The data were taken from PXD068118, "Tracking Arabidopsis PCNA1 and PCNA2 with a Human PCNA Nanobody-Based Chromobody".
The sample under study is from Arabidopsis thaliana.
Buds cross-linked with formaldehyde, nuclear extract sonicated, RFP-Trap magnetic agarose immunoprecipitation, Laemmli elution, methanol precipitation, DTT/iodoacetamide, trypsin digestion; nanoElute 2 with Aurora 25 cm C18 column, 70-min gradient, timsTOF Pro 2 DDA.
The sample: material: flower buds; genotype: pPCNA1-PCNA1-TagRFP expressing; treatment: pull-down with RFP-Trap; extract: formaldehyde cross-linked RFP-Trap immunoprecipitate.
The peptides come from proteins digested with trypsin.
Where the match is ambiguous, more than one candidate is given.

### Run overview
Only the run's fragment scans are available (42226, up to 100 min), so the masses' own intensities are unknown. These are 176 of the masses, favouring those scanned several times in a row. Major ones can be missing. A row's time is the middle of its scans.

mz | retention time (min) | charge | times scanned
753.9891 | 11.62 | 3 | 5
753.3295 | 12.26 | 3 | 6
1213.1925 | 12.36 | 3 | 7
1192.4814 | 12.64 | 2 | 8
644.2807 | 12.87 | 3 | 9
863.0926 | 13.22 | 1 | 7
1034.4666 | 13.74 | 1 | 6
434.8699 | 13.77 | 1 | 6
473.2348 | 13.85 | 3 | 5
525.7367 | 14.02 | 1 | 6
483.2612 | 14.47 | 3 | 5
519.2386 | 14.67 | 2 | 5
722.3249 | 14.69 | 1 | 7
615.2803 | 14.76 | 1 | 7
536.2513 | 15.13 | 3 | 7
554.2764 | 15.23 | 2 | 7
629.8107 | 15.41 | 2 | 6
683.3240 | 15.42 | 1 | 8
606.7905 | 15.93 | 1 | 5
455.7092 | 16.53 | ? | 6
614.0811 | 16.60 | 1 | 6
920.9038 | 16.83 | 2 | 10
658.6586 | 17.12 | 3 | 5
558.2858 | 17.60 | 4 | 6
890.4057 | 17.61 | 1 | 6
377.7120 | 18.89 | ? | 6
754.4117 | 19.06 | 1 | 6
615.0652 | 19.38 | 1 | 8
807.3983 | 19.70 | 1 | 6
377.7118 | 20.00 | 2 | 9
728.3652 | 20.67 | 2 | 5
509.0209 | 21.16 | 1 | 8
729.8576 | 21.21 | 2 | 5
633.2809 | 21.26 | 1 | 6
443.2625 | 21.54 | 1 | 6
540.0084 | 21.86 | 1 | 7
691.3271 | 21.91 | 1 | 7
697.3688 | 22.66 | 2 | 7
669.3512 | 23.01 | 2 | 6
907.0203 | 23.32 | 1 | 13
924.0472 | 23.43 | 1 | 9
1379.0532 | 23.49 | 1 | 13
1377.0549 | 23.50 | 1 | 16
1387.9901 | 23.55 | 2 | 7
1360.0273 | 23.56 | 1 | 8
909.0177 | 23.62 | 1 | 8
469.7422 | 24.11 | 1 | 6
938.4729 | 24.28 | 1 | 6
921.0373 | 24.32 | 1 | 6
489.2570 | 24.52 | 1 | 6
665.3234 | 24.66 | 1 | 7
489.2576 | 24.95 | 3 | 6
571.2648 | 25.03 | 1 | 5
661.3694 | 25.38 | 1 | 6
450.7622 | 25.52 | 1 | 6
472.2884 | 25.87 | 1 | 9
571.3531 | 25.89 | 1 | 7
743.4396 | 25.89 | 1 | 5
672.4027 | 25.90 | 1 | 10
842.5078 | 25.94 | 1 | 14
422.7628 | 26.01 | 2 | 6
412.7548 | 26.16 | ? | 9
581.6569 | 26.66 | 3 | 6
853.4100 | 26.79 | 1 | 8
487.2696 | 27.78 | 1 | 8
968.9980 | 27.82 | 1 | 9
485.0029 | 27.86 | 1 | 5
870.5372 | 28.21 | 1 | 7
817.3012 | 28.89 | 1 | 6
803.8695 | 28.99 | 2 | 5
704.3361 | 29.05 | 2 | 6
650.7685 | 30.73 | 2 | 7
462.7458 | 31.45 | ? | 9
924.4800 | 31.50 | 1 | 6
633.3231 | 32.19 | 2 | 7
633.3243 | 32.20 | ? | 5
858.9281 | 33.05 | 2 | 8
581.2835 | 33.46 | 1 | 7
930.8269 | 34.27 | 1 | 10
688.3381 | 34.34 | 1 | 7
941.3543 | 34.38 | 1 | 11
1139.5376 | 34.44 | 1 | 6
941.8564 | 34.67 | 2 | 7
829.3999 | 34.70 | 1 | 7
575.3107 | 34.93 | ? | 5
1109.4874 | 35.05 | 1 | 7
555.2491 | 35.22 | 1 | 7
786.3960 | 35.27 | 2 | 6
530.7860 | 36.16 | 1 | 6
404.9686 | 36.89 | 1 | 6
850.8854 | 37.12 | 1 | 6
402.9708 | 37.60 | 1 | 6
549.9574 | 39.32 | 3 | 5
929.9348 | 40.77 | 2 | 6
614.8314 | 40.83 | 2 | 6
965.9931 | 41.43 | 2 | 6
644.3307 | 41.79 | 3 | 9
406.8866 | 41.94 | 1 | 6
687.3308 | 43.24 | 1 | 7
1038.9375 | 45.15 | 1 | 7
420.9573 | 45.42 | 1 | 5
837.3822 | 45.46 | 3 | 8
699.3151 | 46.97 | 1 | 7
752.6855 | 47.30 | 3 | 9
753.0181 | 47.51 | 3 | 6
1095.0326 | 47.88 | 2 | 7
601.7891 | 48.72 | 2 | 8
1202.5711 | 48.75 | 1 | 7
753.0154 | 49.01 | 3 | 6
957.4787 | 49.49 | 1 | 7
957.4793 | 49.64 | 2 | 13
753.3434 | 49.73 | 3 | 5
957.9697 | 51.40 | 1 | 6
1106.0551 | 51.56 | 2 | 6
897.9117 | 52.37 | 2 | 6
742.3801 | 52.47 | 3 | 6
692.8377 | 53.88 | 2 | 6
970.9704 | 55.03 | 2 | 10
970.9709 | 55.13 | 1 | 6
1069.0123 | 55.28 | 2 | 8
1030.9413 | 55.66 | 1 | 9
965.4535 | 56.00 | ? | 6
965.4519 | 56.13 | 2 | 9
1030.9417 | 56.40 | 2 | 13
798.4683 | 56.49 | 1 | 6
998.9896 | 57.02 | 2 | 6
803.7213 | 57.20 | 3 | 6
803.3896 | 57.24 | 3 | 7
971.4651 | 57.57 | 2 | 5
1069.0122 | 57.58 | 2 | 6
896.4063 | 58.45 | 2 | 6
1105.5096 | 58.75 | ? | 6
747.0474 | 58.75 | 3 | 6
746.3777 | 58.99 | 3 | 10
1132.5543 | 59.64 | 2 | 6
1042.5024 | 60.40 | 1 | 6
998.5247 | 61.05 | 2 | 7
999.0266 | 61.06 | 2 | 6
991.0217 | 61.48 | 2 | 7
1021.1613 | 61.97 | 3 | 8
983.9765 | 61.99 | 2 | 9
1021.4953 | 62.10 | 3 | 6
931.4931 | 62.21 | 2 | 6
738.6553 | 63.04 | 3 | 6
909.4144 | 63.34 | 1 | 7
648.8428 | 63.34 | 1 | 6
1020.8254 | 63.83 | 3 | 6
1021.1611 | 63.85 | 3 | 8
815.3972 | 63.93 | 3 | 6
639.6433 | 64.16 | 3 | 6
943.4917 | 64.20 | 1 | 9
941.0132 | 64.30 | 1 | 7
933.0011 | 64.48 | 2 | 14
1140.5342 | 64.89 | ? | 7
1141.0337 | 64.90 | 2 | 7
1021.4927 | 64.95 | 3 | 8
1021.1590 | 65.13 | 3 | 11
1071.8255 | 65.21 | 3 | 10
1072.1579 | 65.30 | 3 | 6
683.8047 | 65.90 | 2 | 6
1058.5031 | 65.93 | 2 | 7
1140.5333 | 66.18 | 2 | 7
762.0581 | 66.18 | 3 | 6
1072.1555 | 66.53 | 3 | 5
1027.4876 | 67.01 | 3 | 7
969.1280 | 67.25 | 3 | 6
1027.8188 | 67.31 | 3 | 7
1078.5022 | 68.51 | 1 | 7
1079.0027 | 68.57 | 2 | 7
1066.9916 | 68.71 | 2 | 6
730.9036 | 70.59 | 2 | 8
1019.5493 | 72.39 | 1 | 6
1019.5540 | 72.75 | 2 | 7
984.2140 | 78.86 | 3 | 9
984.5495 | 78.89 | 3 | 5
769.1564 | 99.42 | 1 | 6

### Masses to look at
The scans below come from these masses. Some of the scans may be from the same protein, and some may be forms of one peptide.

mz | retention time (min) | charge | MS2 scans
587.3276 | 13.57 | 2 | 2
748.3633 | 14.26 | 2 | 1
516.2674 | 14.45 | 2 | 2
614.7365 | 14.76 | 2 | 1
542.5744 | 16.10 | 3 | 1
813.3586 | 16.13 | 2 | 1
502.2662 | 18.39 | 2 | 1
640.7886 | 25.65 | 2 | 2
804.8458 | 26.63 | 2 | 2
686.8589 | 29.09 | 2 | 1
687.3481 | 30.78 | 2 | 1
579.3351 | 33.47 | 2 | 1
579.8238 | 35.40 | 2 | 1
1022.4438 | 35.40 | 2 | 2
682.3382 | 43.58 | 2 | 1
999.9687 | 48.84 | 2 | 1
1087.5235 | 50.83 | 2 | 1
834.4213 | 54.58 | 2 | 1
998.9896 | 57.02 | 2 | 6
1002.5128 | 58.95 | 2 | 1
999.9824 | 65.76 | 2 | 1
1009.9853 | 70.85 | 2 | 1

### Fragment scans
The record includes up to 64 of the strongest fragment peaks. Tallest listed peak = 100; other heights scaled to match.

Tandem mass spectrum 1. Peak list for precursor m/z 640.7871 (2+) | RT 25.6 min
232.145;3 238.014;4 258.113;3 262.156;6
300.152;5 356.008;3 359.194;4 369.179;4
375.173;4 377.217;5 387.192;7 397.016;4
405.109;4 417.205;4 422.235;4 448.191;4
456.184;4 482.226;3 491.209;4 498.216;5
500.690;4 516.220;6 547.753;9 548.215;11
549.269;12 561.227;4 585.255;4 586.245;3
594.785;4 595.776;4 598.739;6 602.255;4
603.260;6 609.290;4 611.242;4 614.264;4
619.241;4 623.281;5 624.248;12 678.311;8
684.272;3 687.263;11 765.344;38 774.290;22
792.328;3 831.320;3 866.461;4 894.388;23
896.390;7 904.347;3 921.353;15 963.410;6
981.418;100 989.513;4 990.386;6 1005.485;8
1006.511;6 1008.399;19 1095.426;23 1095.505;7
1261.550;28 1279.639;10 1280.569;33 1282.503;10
Peaks accounted for:
* 377.217 = y3 +MVK
* 549.269 = y5 +GD
* 678.311 = y6 +E
* 765.344 = y7 +S
* 894.388 = y8 +E
* 981.418 = y9 +S
* 491.209 = y9++
* 547.753 = y10++ +L
* 300.152 = b3 +N(deam)AL
* 387.192 = b4 +S
* 516.220 = b5 +E
* 603.260 = b6 +S
* 904.347 = b9 +EGD
* 963.410 = y9-H2O
* 369.179 = b4-H2O
* 498.216 = b5-H2O
* 585.255 = b6-H2O
* 586.245 = b6-NH3
* 359.194 = a4
* 1280.569 = prec
Potential peptides:
1. N(deam)ALSESEGDMVK 0.99
Source protein: Polyprotein of EF-Ts, chloroplastic (PETs, Q9SZD6)

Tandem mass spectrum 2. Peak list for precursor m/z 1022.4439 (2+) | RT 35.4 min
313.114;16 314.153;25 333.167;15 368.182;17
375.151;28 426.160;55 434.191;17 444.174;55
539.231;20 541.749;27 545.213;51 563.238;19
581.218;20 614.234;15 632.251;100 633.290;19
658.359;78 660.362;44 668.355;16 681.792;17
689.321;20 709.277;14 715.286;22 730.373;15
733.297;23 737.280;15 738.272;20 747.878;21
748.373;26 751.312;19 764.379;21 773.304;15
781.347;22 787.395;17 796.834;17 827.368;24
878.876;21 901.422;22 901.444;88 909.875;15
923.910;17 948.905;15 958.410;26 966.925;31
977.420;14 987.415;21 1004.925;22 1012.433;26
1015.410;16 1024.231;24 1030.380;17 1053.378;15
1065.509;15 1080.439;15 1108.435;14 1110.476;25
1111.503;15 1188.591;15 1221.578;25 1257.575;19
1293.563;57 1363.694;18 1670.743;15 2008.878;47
Peaks accounted for:
* 658.359 = y5
* 787.395 = y6 +E
* 901.444 = y7 +N
* 1293.563 = y11
* 878.876 = y16++
* 375.151 = b4
* 563.238 = b6 +ST
* 751.312 = b8 +ST
* 444.174 = b5-H2O
* 545.213 = b6-H2O
* 632.251 = b7-H2O
* 733.297 = b8-H2O
Potential peptides:
1. (ac)-ASSSSTSTGDGYNEPWVEK 0.90
Source protein: Replication factor C subunit 2 (RFC2, Q9CAM7)

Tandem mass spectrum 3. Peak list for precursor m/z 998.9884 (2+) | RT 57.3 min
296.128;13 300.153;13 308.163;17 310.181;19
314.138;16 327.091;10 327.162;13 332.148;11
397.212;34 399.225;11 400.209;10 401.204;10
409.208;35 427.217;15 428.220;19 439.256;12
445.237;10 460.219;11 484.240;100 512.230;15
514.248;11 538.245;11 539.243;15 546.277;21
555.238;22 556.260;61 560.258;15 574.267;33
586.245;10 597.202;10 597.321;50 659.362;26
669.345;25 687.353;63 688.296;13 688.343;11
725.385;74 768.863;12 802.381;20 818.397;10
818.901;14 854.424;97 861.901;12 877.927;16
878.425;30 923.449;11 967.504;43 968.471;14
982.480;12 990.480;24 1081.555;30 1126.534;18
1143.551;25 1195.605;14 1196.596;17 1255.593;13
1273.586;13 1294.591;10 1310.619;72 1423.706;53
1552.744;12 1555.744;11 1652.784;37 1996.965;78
Peaks accounted for:
* 310.181 = y2 +YK
* 397.212 = y3 +S
* 484.240 = y4 +S
* 597.321 = y5 +I
* 725.385 = y6 +Q
* 854.424 = y7 +E
* 967.504 = y8 +I
* 1081.555 = y9 +N
* 1195.605 = y10 +N
* 1310.619 = y11 +D
* 1423.706 = y12 +I
* 1552.744 = y13 +E
* 877.927 = y15++ +TT
* 445.237 = b4
* 574.267 = b5 +E
* 687.353 = b6 +I
* 802.381 = b7 +D
* 1143.551 = b10 +NNI
* 818.397 = y14-H2O++
* 818.901 = y14-NH3++
* 427.217 = b4-H2O
* 556.260 = b5-H2O
* 669.345 = b6-H2O
* 1126.534 = b10-NH3
* 1255.593 = b11-NH3
* 546.277 = a5
* 659.362 = a6
* 990.480 = prec-NH3++
* 1996.965 = prec
* 878.425 = y15++ isotope
Potential peptides:
1. ELTTEIDNNIEQISSYK 0.99
Source protein: Keratin, type I cytoskeletal 10 (KRT10, P13645, Homo sapiens) (or a close relative), a common contaminant

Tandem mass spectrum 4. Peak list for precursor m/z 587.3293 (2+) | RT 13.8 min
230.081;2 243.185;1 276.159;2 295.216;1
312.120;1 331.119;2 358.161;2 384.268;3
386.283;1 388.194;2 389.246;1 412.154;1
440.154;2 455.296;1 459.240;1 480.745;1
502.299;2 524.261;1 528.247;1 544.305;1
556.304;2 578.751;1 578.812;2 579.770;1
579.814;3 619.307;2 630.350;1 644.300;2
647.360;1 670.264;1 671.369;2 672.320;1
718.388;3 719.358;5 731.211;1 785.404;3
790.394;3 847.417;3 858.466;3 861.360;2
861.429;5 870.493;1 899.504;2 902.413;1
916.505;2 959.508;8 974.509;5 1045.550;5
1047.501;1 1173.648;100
Peaks accounted for:
* 276.159 = y2 +EK
* 389.246 = y3 +L
* 719.358 = y7
* 790.394 = y8 +A
* 861.429 = y9 +A
* 974.509 = y10 +L
* 1045.550 = y11 +A
* 384.268 = b4
* 455.296 = b5 +A
* 785.404 = b9
* 295.216 = b3-H2O
* 578.812 = prec-NH3++
* 1173.648 = prec
Potential peptides:
1. KALAATGGDLEK 0.99
Source protein: Polyprotein of EF-Ts, chloroplastic (PETs, Q9SZD6)

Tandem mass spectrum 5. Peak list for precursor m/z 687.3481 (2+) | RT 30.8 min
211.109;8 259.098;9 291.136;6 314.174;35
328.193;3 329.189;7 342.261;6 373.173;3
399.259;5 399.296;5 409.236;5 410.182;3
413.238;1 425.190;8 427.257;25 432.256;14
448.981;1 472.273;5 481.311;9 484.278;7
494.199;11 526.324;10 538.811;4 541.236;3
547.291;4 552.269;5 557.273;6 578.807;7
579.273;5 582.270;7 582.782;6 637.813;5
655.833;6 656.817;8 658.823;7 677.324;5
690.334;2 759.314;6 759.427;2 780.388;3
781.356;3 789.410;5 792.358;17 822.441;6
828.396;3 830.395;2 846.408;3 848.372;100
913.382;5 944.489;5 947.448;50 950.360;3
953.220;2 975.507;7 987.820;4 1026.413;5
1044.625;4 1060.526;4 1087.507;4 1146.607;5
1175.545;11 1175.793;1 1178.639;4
Peaks accounted for:
* 432.256 = y4
* 547.291 = y5 +D
* 848.372 = y8 +GN(deam)E
* 947.448 = y9 +V
* 1060.526 = y10 +I
* 1175.545 = y11 +D
* 637.813 = y12++ +V
* 314.174 = b3 +VVD
* 427.257 = b4 +I
* 526.324 = b5 +V
* 579.273 = y11-H2O++
* 399.259 = a4
* 373.173 = internal DAVS
Potential peptides:
1. VVDIVGN(deam)EDAVSR 0.95
Source protein: Replication factor C subunit 2 (RFC2, Q9CAM7)

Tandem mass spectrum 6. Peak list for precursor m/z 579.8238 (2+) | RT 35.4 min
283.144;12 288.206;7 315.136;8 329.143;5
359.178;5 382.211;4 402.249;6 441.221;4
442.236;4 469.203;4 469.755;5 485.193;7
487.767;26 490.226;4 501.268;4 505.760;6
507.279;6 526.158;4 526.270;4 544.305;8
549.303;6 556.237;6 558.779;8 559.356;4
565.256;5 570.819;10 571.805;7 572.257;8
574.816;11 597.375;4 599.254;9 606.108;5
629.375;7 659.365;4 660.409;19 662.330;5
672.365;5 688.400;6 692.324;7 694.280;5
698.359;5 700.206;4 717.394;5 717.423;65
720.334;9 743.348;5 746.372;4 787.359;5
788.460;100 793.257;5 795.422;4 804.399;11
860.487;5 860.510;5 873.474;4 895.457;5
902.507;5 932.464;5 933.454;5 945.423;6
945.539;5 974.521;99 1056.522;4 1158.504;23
Peaks accounted for:
* 288.206 = y2 +LR
* 559.356 = y5 +SAI
* 660.409 = y6 +T
* 717.423 = y7 +G
* 788.460 = y8 +A
* 974.521 = y10 +N(deam)A
* 487.767 = y10++
* 544.305 = y11++ +L
* 442.236 = b5
* 570.819 = prec-H2O++
Potential peptides:
1. ALN(deam)AAGTSAILR 0.85
Source protein: hypothetical protein (AT9943_LOCUS15222, A0A7G2EZJ7)

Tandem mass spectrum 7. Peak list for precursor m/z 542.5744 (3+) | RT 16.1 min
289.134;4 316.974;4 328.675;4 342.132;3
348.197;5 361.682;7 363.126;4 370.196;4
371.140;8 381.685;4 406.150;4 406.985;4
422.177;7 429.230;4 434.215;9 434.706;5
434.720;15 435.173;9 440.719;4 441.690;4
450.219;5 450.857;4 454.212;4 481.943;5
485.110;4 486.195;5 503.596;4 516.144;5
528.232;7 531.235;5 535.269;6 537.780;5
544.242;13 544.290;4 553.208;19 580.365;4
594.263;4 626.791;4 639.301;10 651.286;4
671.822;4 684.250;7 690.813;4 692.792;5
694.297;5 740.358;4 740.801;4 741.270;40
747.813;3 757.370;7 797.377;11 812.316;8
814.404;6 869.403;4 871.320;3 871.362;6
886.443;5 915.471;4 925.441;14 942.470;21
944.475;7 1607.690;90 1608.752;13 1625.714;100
Peaks accounted for:
* 422.177 = y3 +DC(cam)K
* 553.208 = y4 +M
* 684.250 = y5 +M
* 741.270 = y6 +G
* 371.140 = y6++
* 812.316 = y7 +A
* 435.173 = y8++ +G
* 692.792 = y12++
* 328.675 = b5++
* 757.370 = b6 +T
* 814.404 = b7 +G
* 942.470 = b9 +AG
* 289.134 = y2-H2O
* 740.801 = y13-NH3++
* 639.301 = b5-NH3
* 740.358 = b6-NH3
* 370.196 = b6-H2O++
* 797.377 = b7-NH3
* 434.215 = b8-H2O++
* 434.706 = b8-NH3++
* 925.441 = b9-NH3
* 594.263 = b11-NH3++
* 651.286 = b12-H2O++
* 1625.714 = prec
Potential peptides:
1. QLREETGAGMMDC(cam)K 0.99
Source protein: Polyprotein of EF-Ts, chloroplastic (PETs, Q9SZD6)

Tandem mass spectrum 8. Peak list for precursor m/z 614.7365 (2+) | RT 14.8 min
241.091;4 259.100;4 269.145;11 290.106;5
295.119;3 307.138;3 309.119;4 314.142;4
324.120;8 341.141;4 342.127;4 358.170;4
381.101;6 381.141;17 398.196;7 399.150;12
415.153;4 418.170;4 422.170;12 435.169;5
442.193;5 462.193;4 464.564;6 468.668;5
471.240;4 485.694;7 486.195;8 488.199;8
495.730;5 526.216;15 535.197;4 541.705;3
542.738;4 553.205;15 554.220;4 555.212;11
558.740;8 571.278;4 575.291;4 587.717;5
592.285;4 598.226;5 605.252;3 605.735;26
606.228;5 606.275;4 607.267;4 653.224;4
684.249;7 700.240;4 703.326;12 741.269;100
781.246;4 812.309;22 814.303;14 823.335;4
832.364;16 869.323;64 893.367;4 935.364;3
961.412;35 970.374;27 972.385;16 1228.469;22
Compared with scan 7, the neutral mass is about 397.24 Da lighter. Recurring here: that scan's y3, y4, y5, y6, y7 and y8++.
Peaks accounted for:
* 307.138 = y2 +C(cam)K
* 422.170 = y3 +D
* 553.205 = y4 +M
* 684.249 = y5 +M
* 741.269 = y6 +G
* 812.309 = y7 +A
* 869.323 = y8 +G
* 435.169 = y8++
* 970.374 = y9 +T
* 485.694 = y9++
* 488.199 = b5
* 535.197 = y4-H2O
* 541.705 = y10-NH3++
* 342.127 = b3-H2O
* 399.150 = b4-H2O
* 605.735 = prec-H2O++
* 606.228 = prec-NH3++
* 486.195 = y9++ isotope
Potential peptides:
1. EETGAGMMDC(cam)K 0.99
Source protein: Polyprotein of EF-Ts, chloroplastic (PETs, Q9SZD6)

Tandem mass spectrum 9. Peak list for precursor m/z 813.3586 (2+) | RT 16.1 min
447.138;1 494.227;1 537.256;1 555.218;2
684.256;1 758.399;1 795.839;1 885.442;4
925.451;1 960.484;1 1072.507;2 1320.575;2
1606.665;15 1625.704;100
Peaks accounted for:
* 684.256 = y5
* 885.442 = b8
* 537.256 = b10++ +GM
* 925.451 = b9-NH3
* 1625.704 = prec
Potential peptides:
1. QLREETGAGMMDC(cam)K 0.60
Source protein: Polyprotein of EF-Ts, chloroplastic (PETs, Q9SZD6), if the peptide is right

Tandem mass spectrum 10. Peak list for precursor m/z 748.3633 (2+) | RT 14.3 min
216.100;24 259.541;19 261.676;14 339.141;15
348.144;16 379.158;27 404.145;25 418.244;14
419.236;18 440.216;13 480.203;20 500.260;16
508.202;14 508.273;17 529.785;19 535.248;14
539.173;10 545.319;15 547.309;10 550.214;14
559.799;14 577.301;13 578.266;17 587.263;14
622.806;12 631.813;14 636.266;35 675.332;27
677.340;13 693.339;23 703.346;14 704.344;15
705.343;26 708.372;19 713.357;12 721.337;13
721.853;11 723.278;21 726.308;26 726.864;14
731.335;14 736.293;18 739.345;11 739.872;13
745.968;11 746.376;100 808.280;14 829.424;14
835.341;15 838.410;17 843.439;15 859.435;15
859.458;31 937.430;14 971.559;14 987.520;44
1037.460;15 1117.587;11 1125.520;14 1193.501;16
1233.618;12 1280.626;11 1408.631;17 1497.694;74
Peaks accounted for:
* 418.244 = y3 +N(deam)RK
* 675.332 = y5 +EQ
* 746.376 = y6 +A
* 859.458 = y7 +L
* 987.520 = y8 +Q
* 704.344 = y11++ +QYE
* 216.100 = b2 +SQ
* 379.158 = b3 +Y
* 508.202 = b4 +E
* 636.266 = b5 +Q
* 631.813 = y10-NH3++
* 731.335 = b6-H2O
* 739.345 = prec-NH3++
Potential peptides:
1. SQYEQLAEQN(deam)RK at M+1 0.90
Source protein: Keratin, type I cytoskeletal 10 (KRT10, P13645, Homo sapiens) (or a close relative), a common contaminant

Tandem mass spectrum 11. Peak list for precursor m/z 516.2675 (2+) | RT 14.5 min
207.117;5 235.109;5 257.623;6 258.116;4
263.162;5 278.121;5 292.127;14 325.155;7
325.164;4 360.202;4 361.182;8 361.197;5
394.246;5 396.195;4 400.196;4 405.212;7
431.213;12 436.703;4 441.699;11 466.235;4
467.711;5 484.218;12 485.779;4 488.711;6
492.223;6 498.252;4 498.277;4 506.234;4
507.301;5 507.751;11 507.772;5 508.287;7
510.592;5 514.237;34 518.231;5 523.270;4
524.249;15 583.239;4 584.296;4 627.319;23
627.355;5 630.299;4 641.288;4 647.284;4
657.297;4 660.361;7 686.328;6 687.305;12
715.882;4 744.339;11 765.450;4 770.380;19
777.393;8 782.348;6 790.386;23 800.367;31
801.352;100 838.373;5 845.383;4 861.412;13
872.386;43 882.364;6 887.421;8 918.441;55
Peaks accounted for:
* 514.237 = y4
* 257.623 = y4++
* 627.319 = y5 +I
* 790.386 = y6 +Y
* 861.412 = y7 +A
* 431.213 = y7++
* 918.441 = y8 +G
* 405.212 = b4
* 770.380 = b7 +IHD
* 507.751 = prec-NH3++
* 292.127 = internal GAY
Potential peptides:
1. IGAYIHDSR 0.99
Source protein: Polyprotein of EF-Ts, chloroplastic (PETs, Q9SZD6)

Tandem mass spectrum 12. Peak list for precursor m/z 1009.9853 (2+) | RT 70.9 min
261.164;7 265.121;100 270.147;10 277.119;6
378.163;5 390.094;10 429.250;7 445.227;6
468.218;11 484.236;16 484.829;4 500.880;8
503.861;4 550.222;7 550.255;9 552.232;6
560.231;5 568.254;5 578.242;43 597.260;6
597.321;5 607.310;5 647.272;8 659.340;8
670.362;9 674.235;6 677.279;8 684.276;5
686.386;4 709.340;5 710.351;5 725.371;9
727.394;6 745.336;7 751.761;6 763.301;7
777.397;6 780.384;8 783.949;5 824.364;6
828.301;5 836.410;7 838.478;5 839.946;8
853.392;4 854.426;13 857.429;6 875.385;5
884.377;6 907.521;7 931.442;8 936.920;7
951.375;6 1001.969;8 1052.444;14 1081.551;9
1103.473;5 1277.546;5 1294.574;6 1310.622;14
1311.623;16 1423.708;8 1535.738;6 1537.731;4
Relative to scan 3, this peptide measures about 21.99 Da heavier. Recurring here: scan 3's y4, y5, y6, y7, y9, y11 and y12. Moved by the same mass: scan 3's b6 to 709.340, b7 to 824.364.
Peaks accounted for:
* 484.236 = y4
* 597.321 = y5 +I
* 725.371 = y6 +Q
* 854.426 = y7 +E
* 1081.551 = y9 +NI
* 1310.622 = y11 +DN
* 1423.708 = y12 +I
* 265.121 = b2 +E(na)L
* 709.340 = b6
* 824.364 = b7 +D
* 1052.444 = b9 +NN
* 1294.574 = b11 +IE
* 1535.738 = b13 +QI
* 836.410 = y7-H2O
* 578.242 = b5-H2O
* 1277.546 = b11-NH3
* 445.227 = internal LTTE
* 1311.623 = y11 isotope
Potential peptides:
1. ELTTEIDNNIEQISSYK, carrying a sodium ion in place of a proton (+21.982 Da) at an undetermined site 0.90
Source protein: Keratin, type I cytoskeletal 10 (KRT10, P13645, Homo sapiens) (or a close relative), a common contaminant

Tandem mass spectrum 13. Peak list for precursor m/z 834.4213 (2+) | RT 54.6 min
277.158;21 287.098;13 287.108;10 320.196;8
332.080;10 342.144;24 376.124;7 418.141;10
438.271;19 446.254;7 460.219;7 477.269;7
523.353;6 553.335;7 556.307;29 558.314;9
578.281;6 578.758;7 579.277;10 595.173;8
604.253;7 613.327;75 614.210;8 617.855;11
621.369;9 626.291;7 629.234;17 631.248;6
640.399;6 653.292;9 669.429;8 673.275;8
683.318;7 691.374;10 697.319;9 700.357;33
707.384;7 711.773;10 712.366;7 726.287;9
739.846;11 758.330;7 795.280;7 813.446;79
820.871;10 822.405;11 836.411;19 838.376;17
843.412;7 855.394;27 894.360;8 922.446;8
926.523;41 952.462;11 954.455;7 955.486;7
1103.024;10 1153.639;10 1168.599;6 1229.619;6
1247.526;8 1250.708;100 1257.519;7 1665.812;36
Peaks accounted for:
* 556.307 = y6
* 613.327 = y7 +G
* 700.357 = y8 +S
* 813.446 = y9 +L
* 926.523 = y10 +I
* 1153.639 = y12 +NL
* 1250.708 = y13 +P
* 691.374 = y14++ +M
* 287.098 = b3 +DGN
* 418.141 = b4 +M
* 629.234 = b6 +PN
* 855.394 = b8 +LI
* 838.376 = b8-NH3
* 438.271 = internal PNLI
Potential peptides:
1. DGNMPNLILSGPPGTGK 0.99
Source protein: Replication factor C subunit 2 (RFC2, Q9CAM7)

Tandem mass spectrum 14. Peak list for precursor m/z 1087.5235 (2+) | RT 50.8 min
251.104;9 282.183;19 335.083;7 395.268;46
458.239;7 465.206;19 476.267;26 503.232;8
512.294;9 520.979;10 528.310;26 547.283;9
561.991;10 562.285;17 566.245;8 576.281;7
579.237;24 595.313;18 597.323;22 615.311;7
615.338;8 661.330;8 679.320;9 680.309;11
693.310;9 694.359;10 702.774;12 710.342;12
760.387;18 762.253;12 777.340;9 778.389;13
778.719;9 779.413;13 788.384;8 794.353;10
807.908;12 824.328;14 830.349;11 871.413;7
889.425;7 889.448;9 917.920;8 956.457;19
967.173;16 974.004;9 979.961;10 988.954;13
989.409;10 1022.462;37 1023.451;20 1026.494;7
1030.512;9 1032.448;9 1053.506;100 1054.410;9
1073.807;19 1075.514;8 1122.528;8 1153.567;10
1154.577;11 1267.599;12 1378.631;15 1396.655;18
Peaks accounted for:
* 476.267 = y4
* 956.457 = y8
* 1053.506 = y9 +P
* 1267.599 = y11 +DV
* 1396.655 = y12 +E
* 528.310 = b5
* 615.338 = b6 +S
* 778.389 = b7 +Y
* 1022.462 = b9 +ED
* 1378.631 = y12-H2O
* 282.183 = b3-H2O
* 395.268 = b4-H2O
* 597.323 = b6-H2O
* 760.387 = b7-H2O
* 889.425 = b8-H2O
* 251.104 = internal SY
Potential peptides:
1. VVTIDSYEDVPTYSEESLK 0.90
Source protein: Cysteine proteinase RD21A (RD21A, P43297)

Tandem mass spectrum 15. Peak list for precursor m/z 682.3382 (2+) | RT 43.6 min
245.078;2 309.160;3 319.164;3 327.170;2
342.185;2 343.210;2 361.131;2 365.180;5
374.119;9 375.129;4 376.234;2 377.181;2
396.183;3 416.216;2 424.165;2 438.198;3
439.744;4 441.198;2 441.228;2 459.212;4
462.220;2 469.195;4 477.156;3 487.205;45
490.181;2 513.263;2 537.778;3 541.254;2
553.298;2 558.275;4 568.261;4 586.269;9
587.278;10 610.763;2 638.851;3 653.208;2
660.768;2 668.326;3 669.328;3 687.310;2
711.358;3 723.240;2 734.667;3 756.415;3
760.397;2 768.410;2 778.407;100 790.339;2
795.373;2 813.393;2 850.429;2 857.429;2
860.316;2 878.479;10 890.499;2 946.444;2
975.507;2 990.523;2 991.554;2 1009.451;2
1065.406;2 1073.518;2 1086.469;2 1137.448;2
Peaks accounted for:
* 553.298 = y5
* 778.407 = y8 +PGA
* 245.078 = b2 +N(deam)E
* 374.119 = b3 +E
* 487.205 = b4 +L
* 586.269 = b5 +V
* 760.397 = y8-H2O
* 469.195 = b4-H2O
* 568.261 = b5-H2O
* 459.212 = a4
* 558.275 = a5
* 377.181 = internal GATF
Potential peptides:
1. N(deam)EELVPGATFTGK 0.65
Source protein: Polyprotein of EF-Ts, chloroplastic (PETs, Q9SZD6), if the peptide is right

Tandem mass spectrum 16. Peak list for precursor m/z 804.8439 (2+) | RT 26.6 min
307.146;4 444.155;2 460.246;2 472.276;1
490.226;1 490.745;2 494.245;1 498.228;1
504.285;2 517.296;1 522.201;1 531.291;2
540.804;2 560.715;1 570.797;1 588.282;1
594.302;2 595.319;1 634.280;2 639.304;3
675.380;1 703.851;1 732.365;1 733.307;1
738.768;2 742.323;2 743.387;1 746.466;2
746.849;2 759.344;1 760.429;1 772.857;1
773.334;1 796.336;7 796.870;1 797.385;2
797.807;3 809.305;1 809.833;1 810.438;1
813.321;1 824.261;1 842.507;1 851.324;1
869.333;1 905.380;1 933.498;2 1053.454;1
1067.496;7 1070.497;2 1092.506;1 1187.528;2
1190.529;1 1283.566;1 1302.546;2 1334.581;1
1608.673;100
Peaks accounted for:
* 307.146 = y2 +C(cam)K
* 869.333 = y8
* 639.304 = b5
* 797.385 = b7 +TG
* 1187.528 = b11
* 1302.546 = b12 +D
* 851.324 = y8-H2O
* 796.336 = prec-NH3++
Potential peptides:
1. (pyro)-QLREETGAGMMDC(cam)K 0.90
Source protein: Polyprotein of EF-Ts, chloroplastic (PETs, Q9SZD6)

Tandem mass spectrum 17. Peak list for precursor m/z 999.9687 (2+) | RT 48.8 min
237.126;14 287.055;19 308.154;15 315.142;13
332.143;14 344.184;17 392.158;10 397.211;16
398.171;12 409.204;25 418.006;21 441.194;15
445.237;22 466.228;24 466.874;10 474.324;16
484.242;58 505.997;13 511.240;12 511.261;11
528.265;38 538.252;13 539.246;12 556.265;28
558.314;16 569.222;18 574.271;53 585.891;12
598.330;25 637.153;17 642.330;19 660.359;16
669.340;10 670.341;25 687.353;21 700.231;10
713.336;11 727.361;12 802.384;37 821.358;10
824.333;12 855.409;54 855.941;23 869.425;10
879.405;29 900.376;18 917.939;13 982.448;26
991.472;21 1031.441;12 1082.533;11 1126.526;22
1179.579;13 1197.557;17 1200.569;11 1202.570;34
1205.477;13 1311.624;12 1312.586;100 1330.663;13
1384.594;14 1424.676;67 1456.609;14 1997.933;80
Compared with scan 3, the neutral mass is about 1.96 Da heavier. Shared peaks include scan 3's b4, b5, b6, b7, y3 and y4. Shifted by that mass: scan 3's y10 to 1197.557, y11 to 1312.586.
Peaks accounted for:
* 397.211 = y3 +SYK
* 484.242 = y4 +S
* 855.409 = y7 +EQ(deam)I
* 1082.533 = y9 +NI
* 1197.557 = y10 +N(deam)
* 1312.586 = y11 +D
* 713.336 = y12++ +I
* 344.184 = b3 +ELT
* 445.237 = b4 +T
* 574.271 = b5 +E
* 687.353 = b6 +I
* 802.384 = b7 +D
* 1031.441 = b9 +N(deam)N
* 466.228 = y4-H2O
* 556.265 = b5-H2O
* 669.340 = b6-H2O
* 900.376 = b8-NH3
* 1126.526 = b10-H2O
* 1384.594 = b12-H2O
* 991.472 = prec-NH3++
* 332.143 = internal TTE
Potential peptides:
1. ELTTEIDN(deam)NIEQ(deam)ISSYK 0.98
Source protein: Keratin, type I cytoskeletal 10 (KRT10, P13645, Homo sapiens) (or a close relative), a common contaminant

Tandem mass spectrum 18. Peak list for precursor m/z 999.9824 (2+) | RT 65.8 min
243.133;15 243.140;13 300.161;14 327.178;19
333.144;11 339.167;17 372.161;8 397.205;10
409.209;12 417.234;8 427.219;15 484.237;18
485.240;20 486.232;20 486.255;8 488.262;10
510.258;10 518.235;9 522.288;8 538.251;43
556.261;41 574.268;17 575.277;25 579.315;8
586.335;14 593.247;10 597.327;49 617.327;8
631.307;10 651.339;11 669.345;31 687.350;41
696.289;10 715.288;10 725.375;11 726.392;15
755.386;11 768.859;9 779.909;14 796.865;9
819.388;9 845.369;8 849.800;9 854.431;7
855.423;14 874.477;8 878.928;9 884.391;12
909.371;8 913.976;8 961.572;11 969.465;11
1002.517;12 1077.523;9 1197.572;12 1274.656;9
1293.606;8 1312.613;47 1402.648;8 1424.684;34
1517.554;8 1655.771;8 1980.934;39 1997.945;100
The same precursor as scan 17, but 17 min later. A modification may sit on another residue here, which would move the fragments between the two sites. Shared peaks include scan 17's b5, b6, y3, y4, y10 and y11.
Peaks accounted for:
* 397.205 = y3 +SYK
* 484.237 = y4 +S
* 597.327 = y5 +I
* 725.375 = y6 +Q
* 854.431 = y7 +E
* 1197.572 = y10 +N(deam)N(deam)I
* 1312.613 = y11 +D
* 1655.771 = y14 +TEI
* 243.133 = b2 +EL
* 574.268 = b5 +TTE
* 687.350 = b6 +I
* 1402.648 = b12
* 579.315 = y5-H2O
* 768.859 = y13-H2O++
* 819.388 = y14-H2O++
* 427.219 = b4-H2O
* 556.261 = b5-H2O
* 669.345 = b6-H2O
Potential peptides:
1. ELTTEIDN(deam)N(deam)IEQISSYK 0.75
2. ELTTEIDNN(deam)IEQISSYK at M+1 0.15
3. ELTTEIDN(deam)NIEQ(deam)ISSYK 0.05
Source protein: Keratin, type I cytoskeletal 10 (KRT10, P13645, Homo sapiens) (or a close relative), a common contaminant

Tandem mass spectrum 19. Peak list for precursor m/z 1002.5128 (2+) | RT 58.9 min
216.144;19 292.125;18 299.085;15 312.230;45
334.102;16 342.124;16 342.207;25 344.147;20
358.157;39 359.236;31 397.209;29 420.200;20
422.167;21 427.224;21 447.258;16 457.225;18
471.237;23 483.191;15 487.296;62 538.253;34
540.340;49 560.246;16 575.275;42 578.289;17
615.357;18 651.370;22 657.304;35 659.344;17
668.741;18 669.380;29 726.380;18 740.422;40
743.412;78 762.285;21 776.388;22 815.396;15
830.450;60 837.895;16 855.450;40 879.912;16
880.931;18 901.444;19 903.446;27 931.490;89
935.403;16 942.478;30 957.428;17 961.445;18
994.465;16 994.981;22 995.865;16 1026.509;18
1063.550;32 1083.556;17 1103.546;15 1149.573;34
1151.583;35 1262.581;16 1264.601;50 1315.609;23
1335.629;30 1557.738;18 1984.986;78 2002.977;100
Peaks accounted for:
* 359.236 = y3 +ALR
* 487.296 = y4 +Q
* 615.357 = y5 +Q
* 743.412 = y7 +GA
* 830.450 = y8 +S
* 931.490 = y9 +T
* 1149.573 = y11 +SM
* 1264.601 = y12 +D
* 1335.629 = y13 +A
* 903.446 = y17++
* 312.230 = b3 +VVI
* 540.340 = b5 +LD
* 669.380 = b6 +E
* 740.422 = b7 +A
* 855.450 = b8 +D
* 942.478 = b9 +S
* 342.207 = y3-NH3
* 726.380 = y7-NH3
* 837.895 = y16-H2O++
* 651.370 = b6-H2O
Potential peptides:
1. VVILDEADSMTSGAQQALR 0.99
Source protein: Replication factor C subunit 2 (RFC2, Q9CAM7)

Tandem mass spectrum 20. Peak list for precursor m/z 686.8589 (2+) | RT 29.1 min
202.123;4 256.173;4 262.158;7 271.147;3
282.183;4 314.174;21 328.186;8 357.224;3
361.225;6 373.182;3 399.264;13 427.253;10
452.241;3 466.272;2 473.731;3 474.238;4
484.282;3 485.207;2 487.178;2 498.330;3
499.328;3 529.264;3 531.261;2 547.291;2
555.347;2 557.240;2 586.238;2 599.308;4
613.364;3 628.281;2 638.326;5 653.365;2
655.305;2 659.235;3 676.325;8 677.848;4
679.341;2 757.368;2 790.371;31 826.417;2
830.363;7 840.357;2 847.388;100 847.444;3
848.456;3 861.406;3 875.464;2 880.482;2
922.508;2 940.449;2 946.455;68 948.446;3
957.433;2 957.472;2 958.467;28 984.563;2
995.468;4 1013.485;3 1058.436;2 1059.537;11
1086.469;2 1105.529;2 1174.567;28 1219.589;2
Relative to scan 5, this peptide measures about 0.98 Da lighter. Shared peaks include that scan's b3, b4 and y5. Shifted by that mass: that scan's y8 to 847.388, y9 to 946.455, y10 to 1059.537, y11 to 1174.567.
Peaks accounted for:
* 361.225 = y3 +VSR
* 547.291 = y5 +DA
* 676.325 = y6 +E
* 790.371 = y7 +N
* 847.388 = y8 +G
* 946.455 = y9 +V
* 473.731 = y9++
* 1059.537 = y10 +I
* 1174.567 = y11 +D
* 314.174 = b3 +VVD
* 427.253 = b4 +I
* 826.417 = b8
* 529.264 = y5-H2O
* 830.363 = y8-NH3
* 995.468 = b10-NH3
* 677.848 = prec-H2O++
* 328.186 = internal VDI
Potential peptides:
1. VVDIVGNEDAVSR 0.99
Source protein: Replication factor C subunit 2 (RFC2, Q9CAM7)

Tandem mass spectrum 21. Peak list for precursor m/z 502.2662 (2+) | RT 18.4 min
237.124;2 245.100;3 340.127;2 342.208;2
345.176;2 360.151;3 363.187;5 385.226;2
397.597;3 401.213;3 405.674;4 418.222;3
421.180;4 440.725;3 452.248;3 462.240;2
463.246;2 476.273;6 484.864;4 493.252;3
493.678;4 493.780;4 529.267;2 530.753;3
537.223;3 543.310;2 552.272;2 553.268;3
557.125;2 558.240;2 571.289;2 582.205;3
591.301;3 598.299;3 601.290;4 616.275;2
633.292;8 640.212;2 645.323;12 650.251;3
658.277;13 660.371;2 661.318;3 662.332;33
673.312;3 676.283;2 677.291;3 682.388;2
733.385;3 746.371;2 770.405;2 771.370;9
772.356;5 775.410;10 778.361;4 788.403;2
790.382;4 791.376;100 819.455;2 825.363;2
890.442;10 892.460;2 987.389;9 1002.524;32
Peaks accounted for:
* 363.187 = y3 +ESK
* 476.273 = y4 +I
* 591.301 = y5 +D
* 662.332 = y6 +A
* 791.376 = y7 +E
* 890.442 = y8 +V
* 342.208 = b3 +LVE
* 770.405 = b7
* 345.176 = y3-H2O
Potential peptides:
1. LVEADIESK 0.99
Source protein: Polyprotein of EF-Ts, chloroplastic (PETs, Q9SZD6)

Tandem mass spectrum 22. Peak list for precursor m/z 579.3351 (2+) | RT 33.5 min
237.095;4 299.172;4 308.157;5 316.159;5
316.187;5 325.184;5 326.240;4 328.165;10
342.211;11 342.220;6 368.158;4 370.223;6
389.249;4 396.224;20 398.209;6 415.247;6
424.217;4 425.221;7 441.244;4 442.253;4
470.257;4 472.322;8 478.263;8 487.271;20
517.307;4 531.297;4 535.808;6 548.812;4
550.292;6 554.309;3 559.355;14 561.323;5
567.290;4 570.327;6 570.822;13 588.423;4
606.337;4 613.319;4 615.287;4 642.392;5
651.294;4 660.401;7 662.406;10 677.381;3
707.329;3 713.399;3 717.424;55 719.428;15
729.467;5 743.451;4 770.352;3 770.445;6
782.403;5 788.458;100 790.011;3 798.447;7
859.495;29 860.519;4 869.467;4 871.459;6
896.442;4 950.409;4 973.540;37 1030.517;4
Relative to scan 6, the neutral mass is about 0.98 Da lighter. Shared peaks include scan 6's y5, y6, y7 and y8. Moved by the same mass, divided by the ion's charge: scan 6's y10 to 973.540, y10++ to 487.271.
Peaks accounted for:
* 472.322 = y4
* 559.355 = y5 +S
* 660.401 = y6 +T
* 717.424 = y7 +G
* 788.458 = y8 +A
* 859.495 = y9 +A
* 973.540 = y10 +N
* 487.271 = y10++
* 299.172 = b3 +ALN
* 441.244 = b5 +AA
* 642.392 = y6-H2O
* 770.445 = y8-H2O
* 478.263 = y10-H2O++
* 424.217 = b5-NH3
* 570.327 = prec-H2O++
* 570.822 = prec-NH3++
Potential peptides:
1. ALNAAGTSAILR 0.99
Source protein: hypothetical protein (AT9943_LOCUS15222, A0A7G2EZJ7)

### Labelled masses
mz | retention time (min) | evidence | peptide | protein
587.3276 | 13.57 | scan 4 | KALAATGGDLEK | PETs
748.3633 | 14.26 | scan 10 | SQYEQLAEQN(deam)RK at M+1 | KRT10 of Homo sapiens (or a close relative), a contaminant
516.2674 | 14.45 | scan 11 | IGAYIHDSR | PETs
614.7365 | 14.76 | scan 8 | EETGAGMMDC(cam)K | PETs
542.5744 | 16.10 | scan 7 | QLREETGAGMMDC(cam)K | PETs
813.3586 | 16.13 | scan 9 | QLREETGAGMMDC(cam)K (uncertain) | PETs, if the peptide is right
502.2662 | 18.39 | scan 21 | LVEADIESK | PETs
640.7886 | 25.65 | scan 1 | N(deam)ALSESEGDMVK | PETs
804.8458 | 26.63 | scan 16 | (pyro)-QLREETGAGMMDC(cam)K | PETs
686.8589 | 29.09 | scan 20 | VVDIVGNEDAVSR | RFC2
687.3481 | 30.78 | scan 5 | VVDIVGN(deam)EDAVSR | RFC2
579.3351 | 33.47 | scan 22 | ALNAAGTSAILR | hypothetical protein (A0A7G2EZJ7)
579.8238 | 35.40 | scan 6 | ALN(deam)AAGTSAILR | hypothetical protein (A0A7G2EZJ7)
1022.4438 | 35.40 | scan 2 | (ac)-ASSSSTSTGDGYNEPWVEK | RFC2
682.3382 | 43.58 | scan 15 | N(deam)EELVPGATFTGK (uncertain) | PETs, if the peptide is right
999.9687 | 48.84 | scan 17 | ELTTEIDN(deam)NIEQ(deam)ISSYK | KRT10 of Homo sapiens (or a close relative), a contaminant
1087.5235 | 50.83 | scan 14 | VVTIDSYEDVPTYSEESLK | RD21A
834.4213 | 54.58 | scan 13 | DGNMPNLILSGPPGTGK | RFC2
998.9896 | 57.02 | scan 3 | ELTTEIDNNIEQISSYK | KRT10 of Homo sapiens (or a close relative), a contaminant
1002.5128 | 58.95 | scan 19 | VVILDEADSMTSGAQQALR | RFC2
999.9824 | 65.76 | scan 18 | ELTTEIDN(deam)N(deam)IEQISSYK (modification uncertain) | KRT10 of Homo sapiens (or a close relative), a contaminant
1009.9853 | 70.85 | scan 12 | ELTTEIDNNIEQISSYK, carrying a sodium ion in place of a proton (+21.982 Da) at an undetermined site | KRT10 of Homo sapiens (or a close relative), a contaminant

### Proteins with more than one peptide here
- Scans 1, 4, 7, 8, 11, 16 and 21: 6 peptides of Polyprotein of EF-Ts, chloroplastic (PETs, Q9SZD6). These scans cover residues 190-198, 526-551, 577-585 and 778-789 of its 953 residues. Scans 9 and 15 may belong here too.
- Scans 2, 5, 13, 19 and 20: 4 peptides of Replication factor C subunit 2 (RFC2, Q9CAM7). These scans cover residues 2-20, 26-38, 45-61 and 116-134 of its 333 residues.
- Scans 3, 10, 12, 17 and 18: 2 peptides of Keratin, type I cytoskeletal 10 (KRT10, P13645, Homo sapiens), a common contaminant. These scans cover residues 323-334 and 346-362 of its 584 residues.